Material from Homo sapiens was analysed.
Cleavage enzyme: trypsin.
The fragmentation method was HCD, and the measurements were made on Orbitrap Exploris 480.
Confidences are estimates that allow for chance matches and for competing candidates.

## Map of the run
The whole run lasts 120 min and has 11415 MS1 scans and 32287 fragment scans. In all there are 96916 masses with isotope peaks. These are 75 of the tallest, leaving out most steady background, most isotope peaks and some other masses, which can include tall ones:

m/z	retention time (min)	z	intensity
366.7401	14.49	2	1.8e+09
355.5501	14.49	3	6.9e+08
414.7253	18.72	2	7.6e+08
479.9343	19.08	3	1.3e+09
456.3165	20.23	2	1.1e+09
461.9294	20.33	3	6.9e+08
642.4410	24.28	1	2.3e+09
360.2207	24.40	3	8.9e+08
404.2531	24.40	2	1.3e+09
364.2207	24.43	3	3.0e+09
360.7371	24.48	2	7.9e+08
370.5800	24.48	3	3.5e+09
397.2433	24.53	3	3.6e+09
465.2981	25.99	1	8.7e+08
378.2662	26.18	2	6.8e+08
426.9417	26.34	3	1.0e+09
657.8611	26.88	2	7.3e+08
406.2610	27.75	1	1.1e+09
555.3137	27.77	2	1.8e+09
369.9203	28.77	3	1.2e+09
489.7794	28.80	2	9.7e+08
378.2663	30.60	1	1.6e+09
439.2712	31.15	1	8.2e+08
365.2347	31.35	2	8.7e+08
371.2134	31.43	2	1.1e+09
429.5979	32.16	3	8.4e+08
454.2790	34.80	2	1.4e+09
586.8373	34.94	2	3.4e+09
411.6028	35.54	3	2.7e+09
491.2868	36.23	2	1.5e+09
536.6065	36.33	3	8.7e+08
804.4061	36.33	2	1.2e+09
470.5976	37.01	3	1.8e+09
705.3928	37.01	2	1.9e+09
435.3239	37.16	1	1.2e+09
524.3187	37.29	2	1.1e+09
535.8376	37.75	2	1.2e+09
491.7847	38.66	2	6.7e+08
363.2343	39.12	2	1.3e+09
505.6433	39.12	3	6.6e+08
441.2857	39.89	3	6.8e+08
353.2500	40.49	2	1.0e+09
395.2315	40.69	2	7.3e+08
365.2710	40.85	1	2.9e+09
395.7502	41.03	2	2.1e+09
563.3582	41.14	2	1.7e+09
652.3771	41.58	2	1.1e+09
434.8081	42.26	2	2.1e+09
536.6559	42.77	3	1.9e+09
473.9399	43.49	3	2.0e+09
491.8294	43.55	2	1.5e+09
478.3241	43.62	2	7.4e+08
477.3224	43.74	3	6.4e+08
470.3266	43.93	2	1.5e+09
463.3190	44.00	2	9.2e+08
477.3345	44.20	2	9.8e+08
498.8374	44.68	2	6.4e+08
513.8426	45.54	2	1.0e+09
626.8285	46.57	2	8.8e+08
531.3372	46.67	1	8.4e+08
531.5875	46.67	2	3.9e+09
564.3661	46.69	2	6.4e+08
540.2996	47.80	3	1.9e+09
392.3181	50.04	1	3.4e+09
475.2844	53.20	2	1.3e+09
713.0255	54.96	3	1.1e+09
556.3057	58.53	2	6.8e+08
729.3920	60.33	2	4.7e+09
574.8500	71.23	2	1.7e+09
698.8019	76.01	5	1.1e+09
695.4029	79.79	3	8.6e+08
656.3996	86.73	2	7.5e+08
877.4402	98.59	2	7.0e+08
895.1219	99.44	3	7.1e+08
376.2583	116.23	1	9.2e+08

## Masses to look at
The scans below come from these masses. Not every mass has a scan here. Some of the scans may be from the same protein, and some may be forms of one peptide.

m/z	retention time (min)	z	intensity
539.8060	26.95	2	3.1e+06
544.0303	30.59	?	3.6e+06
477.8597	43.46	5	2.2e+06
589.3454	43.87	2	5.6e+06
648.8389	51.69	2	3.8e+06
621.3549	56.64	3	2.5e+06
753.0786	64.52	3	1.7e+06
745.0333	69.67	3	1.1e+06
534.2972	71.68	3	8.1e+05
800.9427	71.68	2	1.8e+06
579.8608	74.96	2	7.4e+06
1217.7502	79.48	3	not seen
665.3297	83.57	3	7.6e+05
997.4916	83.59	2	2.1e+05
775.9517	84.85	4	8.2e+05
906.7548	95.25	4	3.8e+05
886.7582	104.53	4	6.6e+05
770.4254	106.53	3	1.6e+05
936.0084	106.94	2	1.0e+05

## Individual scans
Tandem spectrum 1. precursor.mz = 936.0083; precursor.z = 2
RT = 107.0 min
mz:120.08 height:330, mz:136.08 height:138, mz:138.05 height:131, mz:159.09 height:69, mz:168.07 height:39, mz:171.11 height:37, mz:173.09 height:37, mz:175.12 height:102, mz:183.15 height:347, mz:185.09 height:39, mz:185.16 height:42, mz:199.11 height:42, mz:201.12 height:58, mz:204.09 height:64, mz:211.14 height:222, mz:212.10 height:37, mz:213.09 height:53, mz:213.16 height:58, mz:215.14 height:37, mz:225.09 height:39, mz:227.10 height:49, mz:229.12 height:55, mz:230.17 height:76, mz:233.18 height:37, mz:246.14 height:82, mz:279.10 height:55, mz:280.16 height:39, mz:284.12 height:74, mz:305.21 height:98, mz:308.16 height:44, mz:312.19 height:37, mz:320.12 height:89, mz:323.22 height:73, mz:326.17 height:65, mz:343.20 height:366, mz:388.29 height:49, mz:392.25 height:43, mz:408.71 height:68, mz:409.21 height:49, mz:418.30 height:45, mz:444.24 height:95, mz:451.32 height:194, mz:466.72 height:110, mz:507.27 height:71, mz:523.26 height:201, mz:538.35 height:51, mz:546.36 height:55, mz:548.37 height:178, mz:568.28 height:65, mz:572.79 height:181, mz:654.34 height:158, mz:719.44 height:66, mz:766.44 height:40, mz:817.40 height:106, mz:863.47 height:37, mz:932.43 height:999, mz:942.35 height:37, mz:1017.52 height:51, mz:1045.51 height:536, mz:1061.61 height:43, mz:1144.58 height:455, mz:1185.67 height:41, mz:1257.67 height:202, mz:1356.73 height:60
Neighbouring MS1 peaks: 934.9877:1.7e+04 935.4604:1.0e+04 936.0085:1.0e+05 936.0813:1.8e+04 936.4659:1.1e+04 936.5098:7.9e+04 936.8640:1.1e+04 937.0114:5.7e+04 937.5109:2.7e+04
Fragment matches:
246.14	y2
343.20	y3
444.24	y4
392.25	b1
507.27	b2
654.34	b3
817.40	b4
932.43	b5
1045.51	b6
1144.58	b7
1257.67	b8
1356.73	b9
229.12	y2-NH3
326.17	y3-NH3
1017.52	a6
171.11	int(VA)
173.09	int(AT)
183.15	int(PL-CO)
185.16	int(IV-CO)
199.11	int(TP)
211.14	int(PL)
213.16	int(IV)
279.10	int(YD)
312.19	int(TPL)
120.08	imm F
136.08	imm Y
305.21	tag ion
Top candidate: [TMTpro]-SDFYDIVLVATPLN
How sure: high, 99%
Source protein: Prenylcysteine oxidase 1 (PCYOX1, Q9UHG3)

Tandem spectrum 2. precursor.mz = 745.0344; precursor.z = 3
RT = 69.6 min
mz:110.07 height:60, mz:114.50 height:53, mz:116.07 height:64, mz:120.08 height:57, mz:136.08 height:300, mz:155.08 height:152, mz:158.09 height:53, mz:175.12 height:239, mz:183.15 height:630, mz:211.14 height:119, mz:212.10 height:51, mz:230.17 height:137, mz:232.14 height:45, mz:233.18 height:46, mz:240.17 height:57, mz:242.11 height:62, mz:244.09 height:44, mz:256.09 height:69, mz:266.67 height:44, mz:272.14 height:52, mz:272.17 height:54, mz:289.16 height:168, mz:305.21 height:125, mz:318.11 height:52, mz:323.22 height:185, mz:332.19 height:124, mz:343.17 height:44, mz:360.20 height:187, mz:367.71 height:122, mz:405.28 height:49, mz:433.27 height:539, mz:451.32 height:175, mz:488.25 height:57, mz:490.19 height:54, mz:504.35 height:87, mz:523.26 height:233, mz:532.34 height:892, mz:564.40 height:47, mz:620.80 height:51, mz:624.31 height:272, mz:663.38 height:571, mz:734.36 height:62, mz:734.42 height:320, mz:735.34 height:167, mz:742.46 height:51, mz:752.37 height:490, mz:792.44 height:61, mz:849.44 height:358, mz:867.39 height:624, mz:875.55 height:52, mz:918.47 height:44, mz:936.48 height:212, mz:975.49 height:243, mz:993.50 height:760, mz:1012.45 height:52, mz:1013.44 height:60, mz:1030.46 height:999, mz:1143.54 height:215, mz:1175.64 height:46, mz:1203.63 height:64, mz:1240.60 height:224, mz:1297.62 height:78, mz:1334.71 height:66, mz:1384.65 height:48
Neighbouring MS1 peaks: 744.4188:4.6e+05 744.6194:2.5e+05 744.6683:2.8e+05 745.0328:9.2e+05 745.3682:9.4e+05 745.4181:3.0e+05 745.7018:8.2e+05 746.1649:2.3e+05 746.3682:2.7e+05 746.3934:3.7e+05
Fragment matches:
175.12	y1
232.14	y2
289.16	y3
360.20	y4
523.26	y5
624.31	y6
752.37	y7
867.39	y8
1030.46	y9
1143.54	y10
1240.60	y11
620.80	y11^2
1297.62	y12
1384.65	y13
433.27	b1
532.34	b2
663.38	b3
734.42	b4
849.44	b5
936.48	b6
993.50	b7
1203.63	b9
158.09	y1-NH3
272.14	y3-NH3
343.17	y4-NH3
734.36	y7-H2O
735.34	y7-NH3
1012.45	y9-H2O
1013.44	y9-NH3
918.47	b6-H2O
975.49	b7-H2O
405.28	a1
504.35	a2
1175.64	a9
155.08	int(GP)
183.15	int(PI-CO)
211.14	int(PI)
242.11	int(SGP)
244.09	int(DQ)
318.11	int(MAD)
136.08	imm Y
305.21	tag ion
Top candidate: [TMTpro]-QVMADSGPIYDQTYAGGR
How sure: high, 99%
Source protein: Thrombospondin-2 (THBS2, P35442)

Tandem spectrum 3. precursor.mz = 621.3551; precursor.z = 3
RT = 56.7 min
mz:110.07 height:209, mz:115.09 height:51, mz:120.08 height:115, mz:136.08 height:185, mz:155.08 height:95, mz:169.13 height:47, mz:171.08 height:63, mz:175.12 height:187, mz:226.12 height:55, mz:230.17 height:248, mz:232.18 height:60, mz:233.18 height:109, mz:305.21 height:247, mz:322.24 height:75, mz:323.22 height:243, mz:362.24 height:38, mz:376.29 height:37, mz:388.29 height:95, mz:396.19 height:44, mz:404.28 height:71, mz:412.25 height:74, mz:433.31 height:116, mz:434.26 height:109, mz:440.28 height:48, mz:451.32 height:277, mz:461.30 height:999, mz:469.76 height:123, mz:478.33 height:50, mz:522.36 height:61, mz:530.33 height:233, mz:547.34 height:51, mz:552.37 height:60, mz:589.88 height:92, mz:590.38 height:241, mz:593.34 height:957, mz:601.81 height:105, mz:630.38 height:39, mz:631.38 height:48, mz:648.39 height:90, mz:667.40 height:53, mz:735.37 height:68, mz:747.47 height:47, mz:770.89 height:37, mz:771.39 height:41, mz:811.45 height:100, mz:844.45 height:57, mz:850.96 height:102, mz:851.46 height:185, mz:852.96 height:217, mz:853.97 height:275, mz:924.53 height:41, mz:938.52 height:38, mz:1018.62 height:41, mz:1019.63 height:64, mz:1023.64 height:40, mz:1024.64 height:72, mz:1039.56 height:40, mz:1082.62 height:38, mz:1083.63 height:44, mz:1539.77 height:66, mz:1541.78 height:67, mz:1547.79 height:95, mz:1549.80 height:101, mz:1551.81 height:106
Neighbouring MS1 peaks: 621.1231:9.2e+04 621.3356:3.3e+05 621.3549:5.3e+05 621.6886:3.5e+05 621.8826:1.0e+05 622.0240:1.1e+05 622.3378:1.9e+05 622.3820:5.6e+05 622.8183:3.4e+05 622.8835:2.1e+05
Fragment matches:
451.32	y1
552.37	y2
667.40	y3
412.25	y4^2
938.52	y5
469.76	y5^2
434.26	b1
547.34	b2
648.39	b3
811.45	b4
924.53	b5
1039.56	b6
433.31	y1-H2O
630.38	b3-H2O
136.08	imm Y
305.21	tag ion
Top candidate: [TMTpro]-EITYIN[Deamidated]RDTK[TMTpro]
How sure: high, 99%
Source protein: Secreted frizzled-related protein 2 (SFRP2, Q96HF1)

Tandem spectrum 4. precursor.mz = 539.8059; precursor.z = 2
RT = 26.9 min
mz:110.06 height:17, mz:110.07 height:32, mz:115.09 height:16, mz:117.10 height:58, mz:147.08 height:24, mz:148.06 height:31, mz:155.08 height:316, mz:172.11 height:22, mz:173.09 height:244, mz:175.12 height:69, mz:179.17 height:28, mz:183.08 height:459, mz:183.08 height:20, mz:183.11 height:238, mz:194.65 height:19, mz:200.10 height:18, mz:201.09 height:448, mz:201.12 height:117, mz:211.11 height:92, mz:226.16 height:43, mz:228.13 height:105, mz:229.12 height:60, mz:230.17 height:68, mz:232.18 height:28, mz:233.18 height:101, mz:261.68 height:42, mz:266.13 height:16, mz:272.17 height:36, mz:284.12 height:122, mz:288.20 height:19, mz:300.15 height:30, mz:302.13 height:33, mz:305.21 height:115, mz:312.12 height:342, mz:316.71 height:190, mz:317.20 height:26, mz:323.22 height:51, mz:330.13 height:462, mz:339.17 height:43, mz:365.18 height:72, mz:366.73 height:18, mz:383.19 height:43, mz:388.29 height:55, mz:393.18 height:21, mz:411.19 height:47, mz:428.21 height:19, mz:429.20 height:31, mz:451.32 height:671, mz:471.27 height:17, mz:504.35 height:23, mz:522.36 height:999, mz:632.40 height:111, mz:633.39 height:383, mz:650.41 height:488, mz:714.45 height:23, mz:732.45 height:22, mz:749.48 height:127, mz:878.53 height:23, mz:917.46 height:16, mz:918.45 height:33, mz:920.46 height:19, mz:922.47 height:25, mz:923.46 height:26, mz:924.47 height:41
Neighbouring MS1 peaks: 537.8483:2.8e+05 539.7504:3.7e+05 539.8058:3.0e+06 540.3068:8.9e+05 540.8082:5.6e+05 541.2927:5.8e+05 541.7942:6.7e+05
Fragment matches:
451.32	y1
522.36	y2
650.41	y3
749.48	y4
878.53	y5
201.09	b2
330.13	b3
429.20	b4
504.35	y2-H2O
632.40	y3-H2O
633.39	y3-NH3
732.45	y4-NH3
366.73	y4-NH3^2
183.08	b2-H2O
312.12	b3-H2O
411.19	b4-H2O
173.09	a2
302.13	a3
172.11	int(QA-CO)
200.10	int(QA)
201.12	int(EV-CO)
211.11	int(EV-H2O)
228.13	int(VQ)
229.12	int(EV)
300.15	int(AEV)
428.21	int(AEVQ)
305.21	tag ion
Top candidate: EAEVQAK[TMTpro]
How sure: high, 99%
Source protein: Adapter SH3BGRL (SH3BGRL, O75368)

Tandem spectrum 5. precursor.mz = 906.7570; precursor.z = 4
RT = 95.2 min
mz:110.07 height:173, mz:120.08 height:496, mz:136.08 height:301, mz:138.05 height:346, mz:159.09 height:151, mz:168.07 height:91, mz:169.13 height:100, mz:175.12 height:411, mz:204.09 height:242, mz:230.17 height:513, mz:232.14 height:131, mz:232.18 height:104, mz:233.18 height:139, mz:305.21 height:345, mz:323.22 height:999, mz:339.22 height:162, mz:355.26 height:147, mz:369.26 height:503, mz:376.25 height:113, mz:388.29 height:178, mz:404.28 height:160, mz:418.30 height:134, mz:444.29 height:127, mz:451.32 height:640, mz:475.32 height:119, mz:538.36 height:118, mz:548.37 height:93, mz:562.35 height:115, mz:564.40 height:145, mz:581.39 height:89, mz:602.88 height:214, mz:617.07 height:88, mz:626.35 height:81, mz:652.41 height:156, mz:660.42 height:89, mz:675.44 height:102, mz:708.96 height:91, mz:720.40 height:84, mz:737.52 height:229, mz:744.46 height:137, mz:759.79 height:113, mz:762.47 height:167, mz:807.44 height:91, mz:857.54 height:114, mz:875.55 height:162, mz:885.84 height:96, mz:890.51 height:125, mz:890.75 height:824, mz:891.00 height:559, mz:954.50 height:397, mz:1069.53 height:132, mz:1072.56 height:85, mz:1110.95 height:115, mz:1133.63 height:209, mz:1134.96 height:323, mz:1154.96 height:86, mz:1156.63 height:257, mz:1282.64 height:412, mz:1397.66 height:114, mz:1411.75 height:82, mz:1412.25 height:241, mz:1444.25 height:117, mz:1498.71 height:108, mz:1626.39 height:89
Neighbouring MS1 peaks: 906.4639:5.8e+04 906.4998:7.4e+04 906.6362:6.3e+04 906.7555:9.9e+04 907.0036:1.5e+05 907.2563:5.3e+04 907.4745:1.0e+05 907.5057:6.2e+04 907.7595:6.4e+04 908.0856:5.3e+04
Fragment matches:
175.12	y1
232.14	y2
444.29	y4
720.40	y6
807.44	y7
954.50	y8
1069.53	y9
1282.64	y12
1397.66	y13
1498.71	y14
737.52	b1
369.26	b1^2
538.36	b4^2
602.88	b5^2
652.41	b6^2
708.96	b7^2
617.07	b8^3
890.51	b16^3
675.44	int(LK[TMTpro]E)
120.08	imm F
305.21	tag ion
Top candidate: [TMTpro]-K[TMTpro]PIQEVLK[TMTpro]EM[Oxidation]TDGGVDFSFEVIGR as its M+1 isotope
How sure: high, 99%
Source protein: All-trans-retinol dehydrogenase [NAD(+)] ADH1B (ADH1B, P00325) (or a close relative)

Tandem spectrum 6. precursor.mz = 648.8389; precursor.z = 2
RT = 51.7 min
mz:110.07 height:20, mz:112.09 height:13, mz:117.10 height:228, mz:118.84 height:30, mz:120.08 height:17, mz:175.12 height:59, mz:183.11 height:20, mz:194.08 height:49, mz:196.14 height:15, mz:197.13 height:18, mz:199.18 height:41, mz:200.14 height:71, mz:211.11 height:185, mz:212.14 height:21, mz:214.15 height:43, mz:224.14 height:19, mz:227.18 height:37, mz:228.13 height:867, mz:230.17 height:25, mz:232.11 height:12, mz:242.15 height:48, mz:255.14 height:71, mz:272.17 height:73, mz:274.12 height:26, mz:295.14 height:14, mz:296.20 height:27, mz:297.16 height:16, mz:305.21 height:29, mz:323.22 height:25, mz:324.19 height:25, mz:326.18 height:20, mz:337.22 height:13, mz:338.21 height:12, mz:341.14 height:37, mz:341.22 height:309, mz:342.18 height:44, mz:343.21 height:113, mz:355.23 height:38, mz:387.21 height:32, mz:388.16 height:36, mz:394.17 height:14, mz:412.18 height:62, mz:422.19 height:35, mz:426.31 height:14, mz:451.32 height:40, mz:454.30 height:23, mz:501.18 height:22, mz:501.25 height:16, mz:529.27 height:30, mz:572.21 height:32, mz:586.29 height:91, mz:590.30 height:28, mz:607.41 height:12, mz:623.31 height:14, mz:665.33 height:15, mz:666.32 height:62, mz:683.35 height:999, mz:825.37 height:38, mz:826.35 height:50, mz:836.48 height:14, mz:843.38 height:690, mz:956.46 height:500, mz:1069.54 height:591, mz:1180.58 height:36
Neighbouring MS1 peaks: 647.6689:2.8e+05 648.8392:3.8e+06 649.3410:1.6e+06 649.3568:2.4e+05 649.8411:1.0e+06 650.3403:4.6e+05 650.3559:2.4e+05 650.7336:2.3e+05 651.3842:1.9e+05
Fragment matches:
175.12	y1
272.17	y2
343.21	y3
529.27	y5
586.29	y6
683.35	y7
342.18	y7^2
843.38	y8
422.19	y8^2
956.46	y9
1069.54	y10
228.13	b2
341.22	b3
454.30	b4
255.14	y2-NH3
326.18	y3-NH3
665.33	y7-H2O
666.32	y7-NH3
825.37	y8-H2O
826.35	y8-NH3
1180.58	y11-NH3
590.30	y11-H2O^2
211.11	b2-NH3
324.19	b3-NH3
200.14	a2
426.31	a4
199.18	int(LL-CO)
214.15	int(QL-CO)
227.18	int(LL)
242.15	int(QL)
274.12	int(LC[Carbamidomethyl])
341.14	int(PGGE)
355.23	int(QLL)
387.21	int(LLC[Carbamidomethyl])
412.18	int(PGGEA)
112.09	imm R-NH3
Top candidate: VQLLC[Carbamidomethyl]PGGEAPR
How sure: high, 99%
Source protein: Sclerostin (SOST, Q9BQB4)

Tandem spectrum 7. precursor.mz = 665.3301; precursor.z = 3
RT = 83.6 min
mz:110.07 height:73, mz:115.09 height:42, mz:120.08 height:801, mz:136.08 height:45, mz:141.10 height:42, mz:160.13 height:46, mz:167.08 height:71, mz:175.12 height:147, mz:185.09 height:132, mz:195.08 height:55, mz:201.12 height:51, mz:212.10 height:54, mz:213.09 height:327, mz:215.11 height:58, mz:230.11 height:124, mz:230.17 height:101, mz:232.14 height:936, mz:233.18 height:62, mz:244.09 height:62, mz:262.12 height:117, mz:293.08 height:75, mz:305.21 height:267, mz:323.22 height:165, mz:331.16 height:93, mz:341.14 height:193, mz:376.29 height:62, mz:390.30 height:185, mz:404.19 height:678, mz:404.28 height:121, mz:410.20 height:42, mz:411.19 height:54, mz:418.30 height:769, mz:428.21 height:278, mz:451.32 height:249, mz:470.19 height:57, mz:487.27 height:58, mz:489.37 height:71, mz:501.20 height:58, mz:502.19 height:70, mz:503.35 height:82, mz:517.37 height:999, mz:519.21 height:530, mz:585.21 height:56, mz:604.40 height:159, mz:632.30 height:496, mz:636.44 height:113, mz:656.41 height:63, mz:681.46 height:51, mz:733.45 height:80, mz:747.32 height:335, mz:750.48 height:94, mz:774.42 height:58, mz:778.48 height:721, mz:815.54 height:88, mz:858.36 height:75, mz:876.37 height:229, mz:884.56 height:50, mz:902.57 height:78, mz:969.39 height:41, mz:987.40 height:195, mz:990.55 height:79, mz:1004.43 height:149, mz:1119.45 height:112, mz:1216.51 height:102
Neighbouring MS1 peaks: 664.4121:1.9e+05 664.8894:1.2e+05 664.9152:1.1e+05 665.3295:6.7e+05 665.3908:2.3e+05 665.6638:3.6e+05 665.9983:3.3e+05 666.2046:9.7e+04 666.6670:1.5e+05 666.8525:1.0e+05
Fragment matches:
175.12	y1
232.14	y2
404.19	y4
519.21	y5
632.30	y6
747.32	y7
876.37	y8
1004.43	y9
1119.45	y10
1216.51	y11
418.30	b1
517.37	b2
778.48	b4
990.55	b6
215.11	y2-NH3
501.20	y5-H2O
502.19	y5-NH3
858.36	y8-H2O
987.40	y9-NH3
390.30	a1
489.37	a2
636.44	a3
750.48	a4
185.09	int(PD-CO)
212.10	int(NP)
213.09	int(PD)
244.09	int(DQ)
262.12	int(FN)
341.14	int(PDQ)
470.19	int(PDQE)
585.21	int(PDQED)
120.08	imm F
305.21	tag ion
Top candidate: [TMTpro]-LVFNPDQEDLDGDGR
How sure: high, 99%
Source protein: Thrombospondin-2 (THBS2, P35442)

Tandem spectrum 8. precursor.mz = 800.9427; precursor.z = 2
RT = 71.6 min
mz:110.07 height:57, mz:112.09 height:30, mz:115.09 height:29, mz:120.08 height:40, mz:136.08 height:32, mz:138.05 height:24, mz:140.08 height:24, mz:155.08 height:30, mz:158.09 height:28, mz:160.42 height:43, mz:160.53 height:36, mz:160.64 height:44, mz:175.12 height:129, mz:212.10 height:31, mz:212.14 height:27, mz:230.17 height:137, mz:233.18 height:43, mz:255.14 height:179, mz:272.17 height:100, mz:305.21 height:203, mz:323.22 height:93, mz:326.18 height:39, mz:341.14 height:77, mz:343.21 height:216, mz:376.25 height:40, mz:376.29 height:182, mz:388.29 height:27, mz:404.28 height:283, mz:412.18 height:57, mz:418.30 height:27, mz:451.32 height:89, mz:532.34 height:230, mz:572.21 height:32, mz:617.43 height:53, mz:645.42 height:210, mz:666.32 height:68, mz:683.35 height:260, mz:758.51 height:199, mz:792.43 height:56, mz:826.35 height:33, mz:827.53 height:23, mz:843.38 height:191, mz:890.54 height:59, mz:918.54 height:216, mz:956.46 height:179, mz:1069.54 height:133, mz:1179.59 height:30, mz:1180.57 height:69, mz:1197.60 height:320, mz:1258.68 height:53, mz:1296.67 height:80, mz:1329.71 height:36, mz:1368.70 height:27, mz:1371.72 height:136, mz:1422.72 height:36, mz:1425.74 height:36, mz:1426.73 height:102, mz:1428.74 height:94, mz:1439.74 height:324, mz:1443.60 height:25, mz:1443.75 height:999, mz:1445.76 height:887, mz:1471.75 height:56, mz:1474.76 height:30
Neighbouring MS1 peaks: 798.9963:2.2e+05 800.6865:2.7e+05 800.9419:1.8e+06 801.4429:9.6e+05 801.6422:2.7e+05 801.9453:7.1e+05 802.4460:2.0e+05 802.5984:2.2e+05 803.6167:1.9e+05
Compared with scan 6, this peptide measures about 304.21 Da heavier. Shared peaks include that scan's y1, y2, y3, y7, y8, y9 and y10. Shifted by that mass: that scan's b2 to 532.34, b3 to 645.42, b4 to 758.51.
Fragment matches:
175.12	y1
272.17	y2
343.21	y3
683.35	y7
843.38	y8
956.46	y9
1069.54	y10
1197.60	y11
404.28	b1
532.34	b2
645.42	b3
758.51	b4
918.54	b5
1258.68	b9
1329.71	b10
158.09	y1-NH3
255.14	y2-NH3
326.18	y3-NH3
666.32	y7-NH3
826.35	y8-NH3
1179.59	y11-H2O
1180.57	y11-NH3
376.29	a1
617.43	a3
890.54	a5
792.43	precursor-NH3^2
155.08	int(PG)
212.10	int(PGG)
341.14	int(PGGE)
412.18	int(PGGEA)
112.09	imm R-NH3
305.21	tag ion
Top candidate: [TMTpro]-VQLLC[Carbamidomethyl]PGGEAPR
How sure: high, 99%
Source protein: Sclerostin (SOST, Q9BQB4)

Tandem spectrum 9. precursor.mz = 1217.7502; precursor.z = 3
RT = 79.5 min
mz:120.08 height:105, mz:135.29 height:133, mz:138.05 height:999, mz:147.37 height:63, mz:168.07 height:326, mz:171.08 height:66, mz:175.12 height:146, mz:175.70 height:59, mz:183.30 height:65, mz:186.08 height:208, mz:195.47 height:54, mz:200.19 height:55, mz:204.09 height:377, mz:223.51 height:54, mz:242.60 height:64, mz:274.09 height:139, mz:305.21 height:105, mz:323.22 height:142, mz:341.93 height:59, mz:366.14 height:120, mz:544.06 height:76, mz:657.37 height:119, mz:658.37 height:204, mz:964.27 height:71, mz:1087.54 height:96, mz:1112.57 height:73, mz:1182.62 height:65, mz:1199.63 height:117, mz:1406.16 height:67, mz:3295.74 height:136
Fragment matches: none
Top candidate: unknown

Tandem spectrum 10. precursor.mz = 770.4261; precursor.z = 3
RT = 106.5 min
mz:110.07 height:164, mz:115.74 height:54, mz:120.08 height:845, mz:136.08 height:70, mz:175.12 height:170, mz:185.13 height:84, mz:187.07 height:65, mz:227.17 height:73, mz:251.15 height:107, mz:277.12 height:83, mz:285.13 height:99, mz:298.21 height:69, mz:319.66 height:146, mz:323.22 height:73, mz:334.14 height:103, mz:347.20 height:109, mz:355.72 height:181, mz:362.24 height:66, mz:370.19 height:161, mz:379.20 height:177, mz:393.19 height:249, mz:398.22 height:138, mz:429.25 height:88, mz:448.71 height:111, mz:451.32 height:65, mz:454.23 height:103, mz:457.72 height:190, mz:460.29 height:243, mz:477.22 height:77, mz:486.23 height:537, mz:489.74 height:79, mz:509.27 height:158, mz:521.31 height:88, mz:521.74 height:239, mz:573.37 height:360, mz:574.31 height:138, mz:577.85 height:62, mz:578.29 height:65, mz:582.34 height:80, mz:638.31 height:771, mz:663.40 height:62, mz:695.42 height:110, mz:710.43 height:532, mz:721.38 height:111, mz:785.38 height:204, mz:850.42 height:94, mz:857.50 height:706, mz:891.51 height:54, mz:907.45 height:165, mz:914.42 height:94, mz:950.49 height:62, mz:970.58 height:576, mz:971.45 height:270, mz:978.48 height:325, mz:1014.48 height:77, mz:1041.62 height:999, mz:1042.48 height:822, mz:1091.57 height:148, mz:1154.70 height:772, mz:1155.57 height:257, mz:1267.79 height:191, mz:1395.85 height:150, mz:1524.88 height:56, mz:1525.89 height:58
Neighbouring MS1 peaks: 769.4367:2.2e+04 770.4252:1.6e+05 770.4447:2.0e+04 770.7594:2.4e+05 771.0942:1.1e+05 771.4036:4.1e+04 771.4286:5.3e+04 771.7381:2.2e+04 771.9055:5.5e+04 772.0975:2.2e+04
Fragment matches:
175.12	y1
347.20	y3
460.29	y4
573.37	y5
710.43	y6
355.72	y6^2
857.50	y7
429.25	y7^2
970.58	y8
1041.62	y9
521.31	y9^2
1154.70	y10
577.85	y10^2
1267.79	y11
1395.85	y13
1524.88	y14
362.24	b1
509.27	b2
638.31	b3
785.38	b4
914.42	b5
971.45	b6
1042.48	b7
1155.57	b8
574.31	b3-CH4SO
721.38	b4-CH4SO
850.42	b5-CH4SO
907.45	b6-CH4SO
978.48	b7-CH4SO
1091.57	b8-CH4SO
1014.48	a7
185.13	int(AI)
187.07	int(EG)
227.17	int(II)
251.15	int(HL)
277.12	int(EF)
285.13	int(FH)
298.21	int(AII)
334.14	int(FEG)
398.22	int(LFH)
110.07	imm H
120.08	imm F
1525.89	y14 isotope
Top candidate: [TMTpro]-GM[Oxidation]EFEGAIIALFHLLATR
How sure: high, 99%
Source protein: Protein transport protein Sec61 subunit alpha isoform 1 (SEC61A1, P61619)

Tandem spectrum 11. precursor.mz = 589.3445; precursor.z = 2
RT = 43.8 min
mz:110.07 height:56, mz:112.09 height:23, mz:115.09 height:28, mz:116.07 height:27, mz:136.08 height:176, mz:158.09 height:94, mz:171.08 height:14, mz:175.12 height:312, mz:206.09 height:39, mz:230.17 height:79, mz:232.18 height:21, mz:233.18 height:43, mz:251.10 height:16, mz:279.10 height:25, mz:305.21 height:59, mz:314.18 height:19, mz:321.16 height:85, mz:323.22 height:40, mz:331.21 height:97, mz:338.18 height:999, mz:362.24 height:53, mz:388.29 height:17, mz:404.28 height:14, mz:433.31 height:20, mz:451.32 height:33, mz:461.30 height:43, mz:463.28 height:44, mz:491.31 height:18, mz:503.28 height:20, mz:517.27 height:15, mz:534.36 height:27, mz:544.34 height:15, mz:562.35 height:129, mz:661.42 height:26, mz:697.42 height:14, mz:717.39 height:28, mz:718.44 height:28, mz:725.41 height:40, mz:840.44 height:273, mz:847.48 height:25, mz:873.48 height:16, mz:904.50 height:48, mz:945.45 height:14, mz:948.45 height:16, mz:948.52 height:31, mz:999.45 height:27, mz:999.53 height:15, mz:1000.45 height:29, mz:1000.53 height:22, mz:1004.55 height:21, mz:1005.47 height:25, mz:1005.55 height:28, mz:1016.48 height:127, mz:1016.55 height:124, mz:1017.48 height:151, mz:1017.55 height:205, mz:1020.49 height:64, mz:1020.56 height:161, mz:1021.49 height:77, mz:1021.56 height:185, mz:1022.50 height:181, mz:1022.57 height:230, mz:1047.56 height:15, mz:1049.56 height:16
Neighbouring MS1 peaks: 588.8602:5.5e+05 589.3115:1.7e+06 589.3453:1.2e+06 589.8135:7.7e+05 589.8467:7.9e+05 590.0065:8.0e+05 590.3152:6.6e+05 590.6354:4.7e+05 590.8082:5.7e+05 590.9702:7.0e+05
Fragment matches:
175.12	y1
331.21	y3
517.27	y5
717.39	y7
362.24	b1
461.30	b2
562.35	b3
661.42	b4
718.44	b5
847.48	b6
904.50	b7
158.09	y1-NH3
314.18	y3-NH3
544.34	b3-H2O
433.31	a2
534.36	a3
112.09	imm R-NH3
305.21	tag ion
Top candidate: [TMTpro]-GVTVGEGVR
How sure: high, 99%
Source protein: Mannose-1-phosphate guanylyltransferase regulatory subunit alpha (GMPPA, Q96IJ6)

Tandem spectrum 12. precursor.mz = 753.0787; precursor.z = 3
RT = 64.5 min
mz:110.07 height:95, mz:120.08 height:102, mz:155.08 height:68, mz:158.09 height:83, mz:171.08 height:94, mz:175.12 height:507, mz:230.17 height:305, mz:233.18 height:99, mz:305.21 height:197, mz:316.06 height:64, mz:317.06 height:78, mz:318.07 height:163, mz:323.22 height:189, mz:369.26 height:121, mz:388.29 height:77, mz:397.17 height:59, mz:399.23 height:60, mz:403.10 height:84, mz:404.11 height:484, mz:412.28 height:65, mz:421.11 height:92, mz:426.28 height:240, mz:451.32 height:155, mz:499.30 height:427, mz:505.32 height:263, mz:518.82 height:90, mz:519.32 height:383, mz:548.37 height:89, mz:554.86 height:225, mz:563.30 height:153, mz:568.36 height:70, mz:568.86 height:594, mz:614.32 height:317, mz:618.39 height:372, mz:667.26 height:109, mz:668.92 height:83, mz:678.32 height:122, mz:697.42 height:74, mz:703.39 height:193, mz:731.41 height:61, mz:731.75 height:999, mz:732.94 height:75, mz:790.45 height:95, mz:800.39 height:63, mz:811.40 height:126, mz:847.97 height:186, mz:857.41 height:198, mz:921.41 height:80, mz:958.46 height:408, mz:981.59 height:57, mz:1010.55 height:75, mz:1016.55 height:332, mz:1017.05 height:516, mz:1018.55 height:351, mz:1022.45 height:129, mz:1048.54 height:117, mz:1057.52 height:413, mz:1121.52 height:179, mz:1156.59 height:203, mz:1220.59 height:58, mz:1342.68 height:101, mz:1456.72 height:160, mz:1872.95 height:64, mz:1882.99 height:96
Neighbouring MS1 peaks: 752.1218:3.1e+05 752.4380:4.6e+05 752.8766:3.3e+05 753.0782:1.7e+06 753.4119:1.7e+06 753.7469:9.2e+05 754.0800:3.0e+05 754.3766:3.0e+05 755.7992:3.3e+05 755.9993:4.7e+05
Fragment matches:
175.12	y1
563.30	y4
678.32	y5
921.41	y8
1022.45	y9
1121.52	y10
1220.59	y11
369.26	b1^2
426.28	b2^2
519.32	b3^2
568.86	b4^2
618.39	b5^2
668.92	b6^2
697.42	b7^2
732.94	b8^2
790.45	b9^2
847.97	b10^2
158.09	y1-NH3
399.23	y3-NH3
499.30	y4-CH4SO
614.32	y5-CH4SO
800.39	y7-CH4SO
857.41	y8-CH4SO
958.46	y9-CH4SO
1057.52	y10-CH4SO
1156.59	y11-CH4SO
1342.68	y12-CH4SO
1456.72	y13-CH4SO
731.75	precursor-CH4SO^3
305.21	tag ion
Top candidate: [TMTpro]-K[TMTpro]NWVVTGADDM[Oxidation]QIR
How sure: high, 99%
Source protein: Coatomer subunit beta' (COPB2, P35606)

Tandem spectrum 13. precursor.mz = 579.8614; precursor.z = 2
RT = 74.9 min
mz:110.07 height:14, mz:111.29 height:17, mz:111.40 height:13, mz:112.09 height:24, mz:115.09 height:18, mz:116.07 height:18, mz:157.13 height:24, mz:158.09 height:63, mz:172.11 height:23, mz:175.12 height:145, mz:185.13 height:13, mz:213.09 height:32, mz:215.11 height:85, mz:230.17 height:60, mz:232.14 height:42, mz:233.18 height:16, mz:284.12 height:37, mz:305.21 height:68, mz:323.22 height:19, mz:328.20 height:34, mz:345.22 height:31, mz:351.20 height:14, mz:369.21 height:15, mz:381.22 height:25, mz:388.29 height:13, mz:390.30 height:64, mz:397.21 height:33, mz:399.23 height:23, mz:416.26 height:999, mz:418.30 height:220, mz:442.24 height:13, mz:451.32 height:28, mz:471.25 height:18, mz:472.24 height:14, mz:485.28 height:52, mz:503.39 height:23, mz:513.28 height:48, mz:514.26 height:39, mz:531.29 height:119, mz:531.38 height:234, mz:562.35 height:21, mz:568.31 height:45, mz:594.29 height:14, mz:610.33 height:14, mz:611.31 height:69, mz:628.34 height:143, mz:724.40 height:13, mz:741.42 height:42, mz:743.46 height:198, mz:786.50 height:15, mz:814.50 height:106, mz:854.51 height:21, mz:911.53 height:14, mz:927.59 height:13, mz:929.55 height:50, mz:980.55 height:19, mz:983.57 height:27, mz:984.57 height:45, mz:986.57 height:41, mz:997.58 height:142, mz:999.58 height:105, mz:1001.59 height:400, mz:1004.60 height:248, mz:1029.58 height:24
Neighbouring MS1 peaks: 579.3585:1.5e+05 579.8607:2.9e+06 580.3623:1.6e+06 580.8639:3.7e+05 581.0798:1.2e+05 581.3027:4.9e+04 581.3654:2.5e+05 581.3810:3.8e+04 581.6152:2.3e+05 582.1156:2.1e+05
Fragment matches:
175.12	y1
232.14	y2
345.22	y3
416.26	y4
531.29	y5
628.34	y6
741.42	y7
418.30	b1
531.38	b2
743.46	b4
814.50	b5
927.59	b6
158.09	y1-NH3
215.11	y2-NH3
328.20	y3-NH3
399.23	y4-NH3
514.26	y5-NH3
611.31	y6-NH3
724.40	y7-NH3
390.30	a1
503.39	a2
786.50	a5
157.13	int(AI-CO)
185.13	int(AI)
213.09	int(PN[Deamidated])
284.12	int(PN[Deamidated]A)
397.21	int(LPN[Deamidated]A)
112.09	imm R-NH3
305.21	tag ion
Top candidate: [TMTpro]-LLPN[Deamidated]AIGR
How sure: high, 99%
Source protein: Sclerostin (SOST, Q9BQB4)

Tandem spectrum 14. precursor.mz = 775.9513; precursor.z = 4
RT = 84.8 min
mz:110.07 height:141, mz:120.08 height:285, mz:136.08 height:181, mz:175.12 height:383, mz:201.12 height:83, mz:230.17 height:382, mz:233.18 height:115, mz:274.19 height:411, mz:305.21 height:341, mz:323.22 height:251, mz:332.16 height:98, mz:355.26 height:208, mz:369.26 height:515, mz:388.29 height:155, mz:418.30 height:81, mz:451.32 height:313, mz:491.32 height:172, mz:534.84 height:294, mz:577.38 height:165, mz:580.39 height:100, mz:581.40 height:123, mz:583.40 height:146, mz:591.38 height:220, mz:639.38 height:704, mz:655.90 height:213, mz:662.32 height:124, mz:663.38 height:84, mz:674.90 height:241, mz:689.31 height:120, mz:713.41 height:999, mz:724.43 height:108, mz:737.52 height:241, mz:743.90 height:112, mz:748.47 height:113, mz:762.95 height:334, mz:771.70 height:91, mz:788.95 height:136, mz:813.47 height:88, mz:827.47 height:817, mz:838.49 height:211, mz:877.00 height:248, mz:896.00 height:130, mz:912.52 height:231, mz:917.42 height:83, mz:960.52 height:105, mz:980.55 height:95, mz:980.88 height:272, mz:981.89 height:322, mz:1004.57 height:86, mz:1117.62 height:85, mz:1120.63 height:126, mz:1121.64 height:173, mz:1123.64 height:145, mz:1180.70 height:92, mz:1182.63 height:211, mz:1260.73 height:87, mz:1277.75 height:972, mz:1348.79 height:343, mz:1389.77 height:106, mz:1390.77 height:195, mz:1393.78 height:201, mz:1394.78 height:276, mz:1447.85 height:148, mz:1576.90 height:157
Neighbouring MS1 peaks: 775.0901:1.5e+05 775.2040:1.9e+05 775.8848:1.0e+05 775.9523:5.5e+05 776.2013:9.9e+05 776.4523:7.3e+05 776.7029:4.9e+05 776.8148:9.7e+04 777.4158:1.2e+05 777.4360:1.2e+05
Fragment matches:
175.12	y1
274.19	y2
1180.70	y7
1277.75	y8
639.38	y8^2
1348.79	y9
674.90	y9^2
1447.85	y10
724.43	y10^2
1576.90	y11
788.95	y11^2
838.49	y12^2
896.00	y13^2
960.52	y14^2
1182.63	y18^2
737.52	b1
369.26	b1^2
491.32	b3^2
534.84	b4^2
591.38	b5^2
655.90	b6^2
713.41	b7^2
762.95	b8^2
827.47	b9^2
877.00	b10^2
912.52	b11^2
1260.73	y8-NH3
771.70	precursor-NH3^4
201.12	int(SI)
332.16	int(PFS)
689.31	int(PFSIED)
1004.57	int(PPK[TMTpro]AYE[Methyl])
120.08	imm F
136.08	imm Y
305.21	tag ion
Top candidate: [TMTpro]-K[TMTpro]PFSIEDVEVAPPK[TMTpro]AYE[Methyl]VR
How sure: fairly high, 85%
Source protein: All-trans-retinol dehydrogenase [NAD(+)] ADH1B (ADH1B, P00325)

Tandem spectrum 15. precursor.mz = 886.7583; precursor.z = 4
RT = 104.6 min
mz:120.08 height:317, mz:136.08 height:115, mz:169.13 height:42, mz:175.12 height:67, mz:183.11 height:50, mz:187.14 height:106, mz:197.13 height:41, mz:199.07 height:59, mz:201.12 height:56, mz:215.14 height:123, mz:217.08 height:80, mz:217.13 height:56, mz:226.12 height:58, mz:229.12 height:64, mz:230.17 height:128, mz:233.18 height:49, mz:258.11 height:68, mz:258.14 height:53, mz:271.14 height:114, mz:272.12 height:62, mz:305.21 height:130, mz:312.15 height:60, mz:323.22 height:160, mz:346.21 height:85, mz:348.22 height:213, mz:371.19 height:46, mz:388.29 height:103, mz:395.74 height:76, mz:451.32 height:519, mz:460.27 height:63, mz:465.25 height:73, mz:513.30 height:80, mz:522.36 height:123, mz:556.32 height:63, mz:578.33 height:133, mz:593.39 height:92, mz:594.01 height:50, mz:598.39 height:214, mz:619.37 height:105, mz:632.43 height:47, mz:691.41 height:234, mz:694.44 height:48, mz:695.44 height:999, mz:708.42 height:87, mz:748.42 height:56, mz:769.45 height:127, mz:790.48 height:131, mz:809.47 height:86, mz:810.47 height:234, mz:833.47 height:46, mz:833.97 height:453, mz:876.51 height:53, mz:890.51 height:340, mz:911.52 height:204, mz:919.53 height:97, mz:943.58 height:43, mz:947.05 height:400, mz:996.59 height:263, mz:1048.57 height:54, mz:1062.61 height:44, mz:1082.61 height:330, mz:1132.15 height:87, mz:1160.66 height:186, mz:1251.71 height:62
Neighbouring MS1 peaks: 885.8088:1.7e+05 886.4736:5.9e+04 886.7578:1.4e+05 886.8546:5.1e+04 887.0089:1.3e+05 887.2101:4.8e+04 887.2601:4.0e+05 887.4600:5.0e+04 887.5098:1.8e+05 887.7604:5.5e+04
Fragment matches:
451.32	y1
598.39	y2
695.44	y3
348.22	y3^2
810.47	y4
911.52	y5
748.42	y11^2
465.25	b1
578.33	b2
691.41	b3
790.48	b4
919.53	b5
1048.57	b6
769.45	b8^2
833.97	b9^2
890.51	b10^2
947.05	b11^2
996.59	b12^2
1082.61	b14^2
1132.15	b15^2
1160.66	b16^2
1251.71	b18-H2O^2
183.11	int(VT-H2O)
187.14	int(TI-CO)
197.13	int(TI-H2O)
199.07	int(TD-H2O)
201.12	int(VT)
215.14	int(TI)
217.08	int(TD)
229.12	int(VE)
258.14	int(GVT)
272.12	int(VGD)
371.19	int(VGDV)
619.37	int(EGK[TMTpro])
120.08	imm F
305.21	tag ion
Top candidate: [TMTpro]-C[Carbamidomethyl]IIVEEGK[TMTpro]EILVGDVGVTITDPFK[TMTpro]
How sure: high, 99%
Source protein: Destrin (DSTN, P60981)

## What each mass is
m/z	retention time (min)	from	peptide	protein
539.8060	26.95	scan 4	EAEVQAK[TMTpro]	SH3BGRL
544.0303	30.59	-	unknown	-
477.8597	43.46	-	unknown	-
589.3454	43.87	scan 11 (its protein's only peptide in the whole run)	[TMTpro]-GVTVGEGVR	GMPPA (rests on one peptide)
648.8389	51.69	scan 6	VQLLC[Carbamidomethyl]PGGEAPR	SOST
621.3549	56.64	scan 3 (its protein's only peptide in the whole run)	[TMTpro]-EITYIN[Deamidated]RDTK[TMTpro]	SFRP2 (rests on one peptide)
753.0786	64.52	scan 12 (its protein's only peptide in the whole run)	[TMTpro]-K[TMTpro]NWVVTGADDM[Oxidation]QIR	COPB2 (rests on one peptide)
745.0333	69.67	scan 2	[TMTpro]-QVMADSGPIYDQTYAGGR	THBS2
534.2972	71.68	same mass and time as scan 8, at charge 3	[TMTpro]-VQLLC[Carbamidomethyl]PGGEAPR	SOST
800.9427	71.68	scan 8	[TMTpro]-VQLLC[Carbamidomethyl]PGGEAPR	SOST
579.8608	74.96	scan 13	[TMTpro]-LLPN[Deamidated]AIGR	SOST
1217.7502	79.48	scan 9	unknown	-
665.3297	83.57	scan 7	[TMTpro]-LVFNPDQEDLDGDGR	THBS2
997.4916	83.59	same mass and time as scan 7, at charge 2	[TMTpro]-LVFNPDQEDLDGDGR	THBS2
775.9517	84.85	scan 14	[TMTpro]-K[TMTpro]PFSIEDVEVAPPK[TMTpro]AYE[Methyl]VR	ADH1B
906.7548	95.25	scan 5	[TMTpro]-K[TMTpro]PIQEVLK[TMTpro]EM[Oxidation]TDGGVDFSFEVIGR as its M+1 isotope	ADH1B (or a close relative)
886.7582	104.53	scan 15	[TMTpro]-C[Carbamidomethyl]IIVEEGK[TMTpro]EILVGDVGVTITDPFK[TMTpro]	DSTN
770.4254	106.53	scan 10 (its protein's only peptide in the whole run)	[TMTpro]-GM[Oxidation]EFEGAIIALFHLLATR	SEC61A1 (rests on one peptide)
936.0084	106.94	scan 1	[TMTpro]-SDFYDIVLVATPLN	PCYOX1

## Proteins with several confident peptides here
- Scans 2 and 7: 2 peptides of Thrombospondin-2 (THBS2, P35442). These scans cover residues 914-928 and 1132-1149 of its 1172 residues.
- Scans 5 and 14: 2 peptides of All-trans-retinol dehydrogenase [NAD(+)] ADH1B (ADH1B, P00325). These scans cover residues 20-38 and 249-272 of its 375 residues. 1 of the peptides could also come from a close relative.
- Scans 6, 8 and 13: 2 peptides of Sclerostin (SOST, Q9BQB4). These scans cover residues 114-121 and 144-155 of its 213 residues.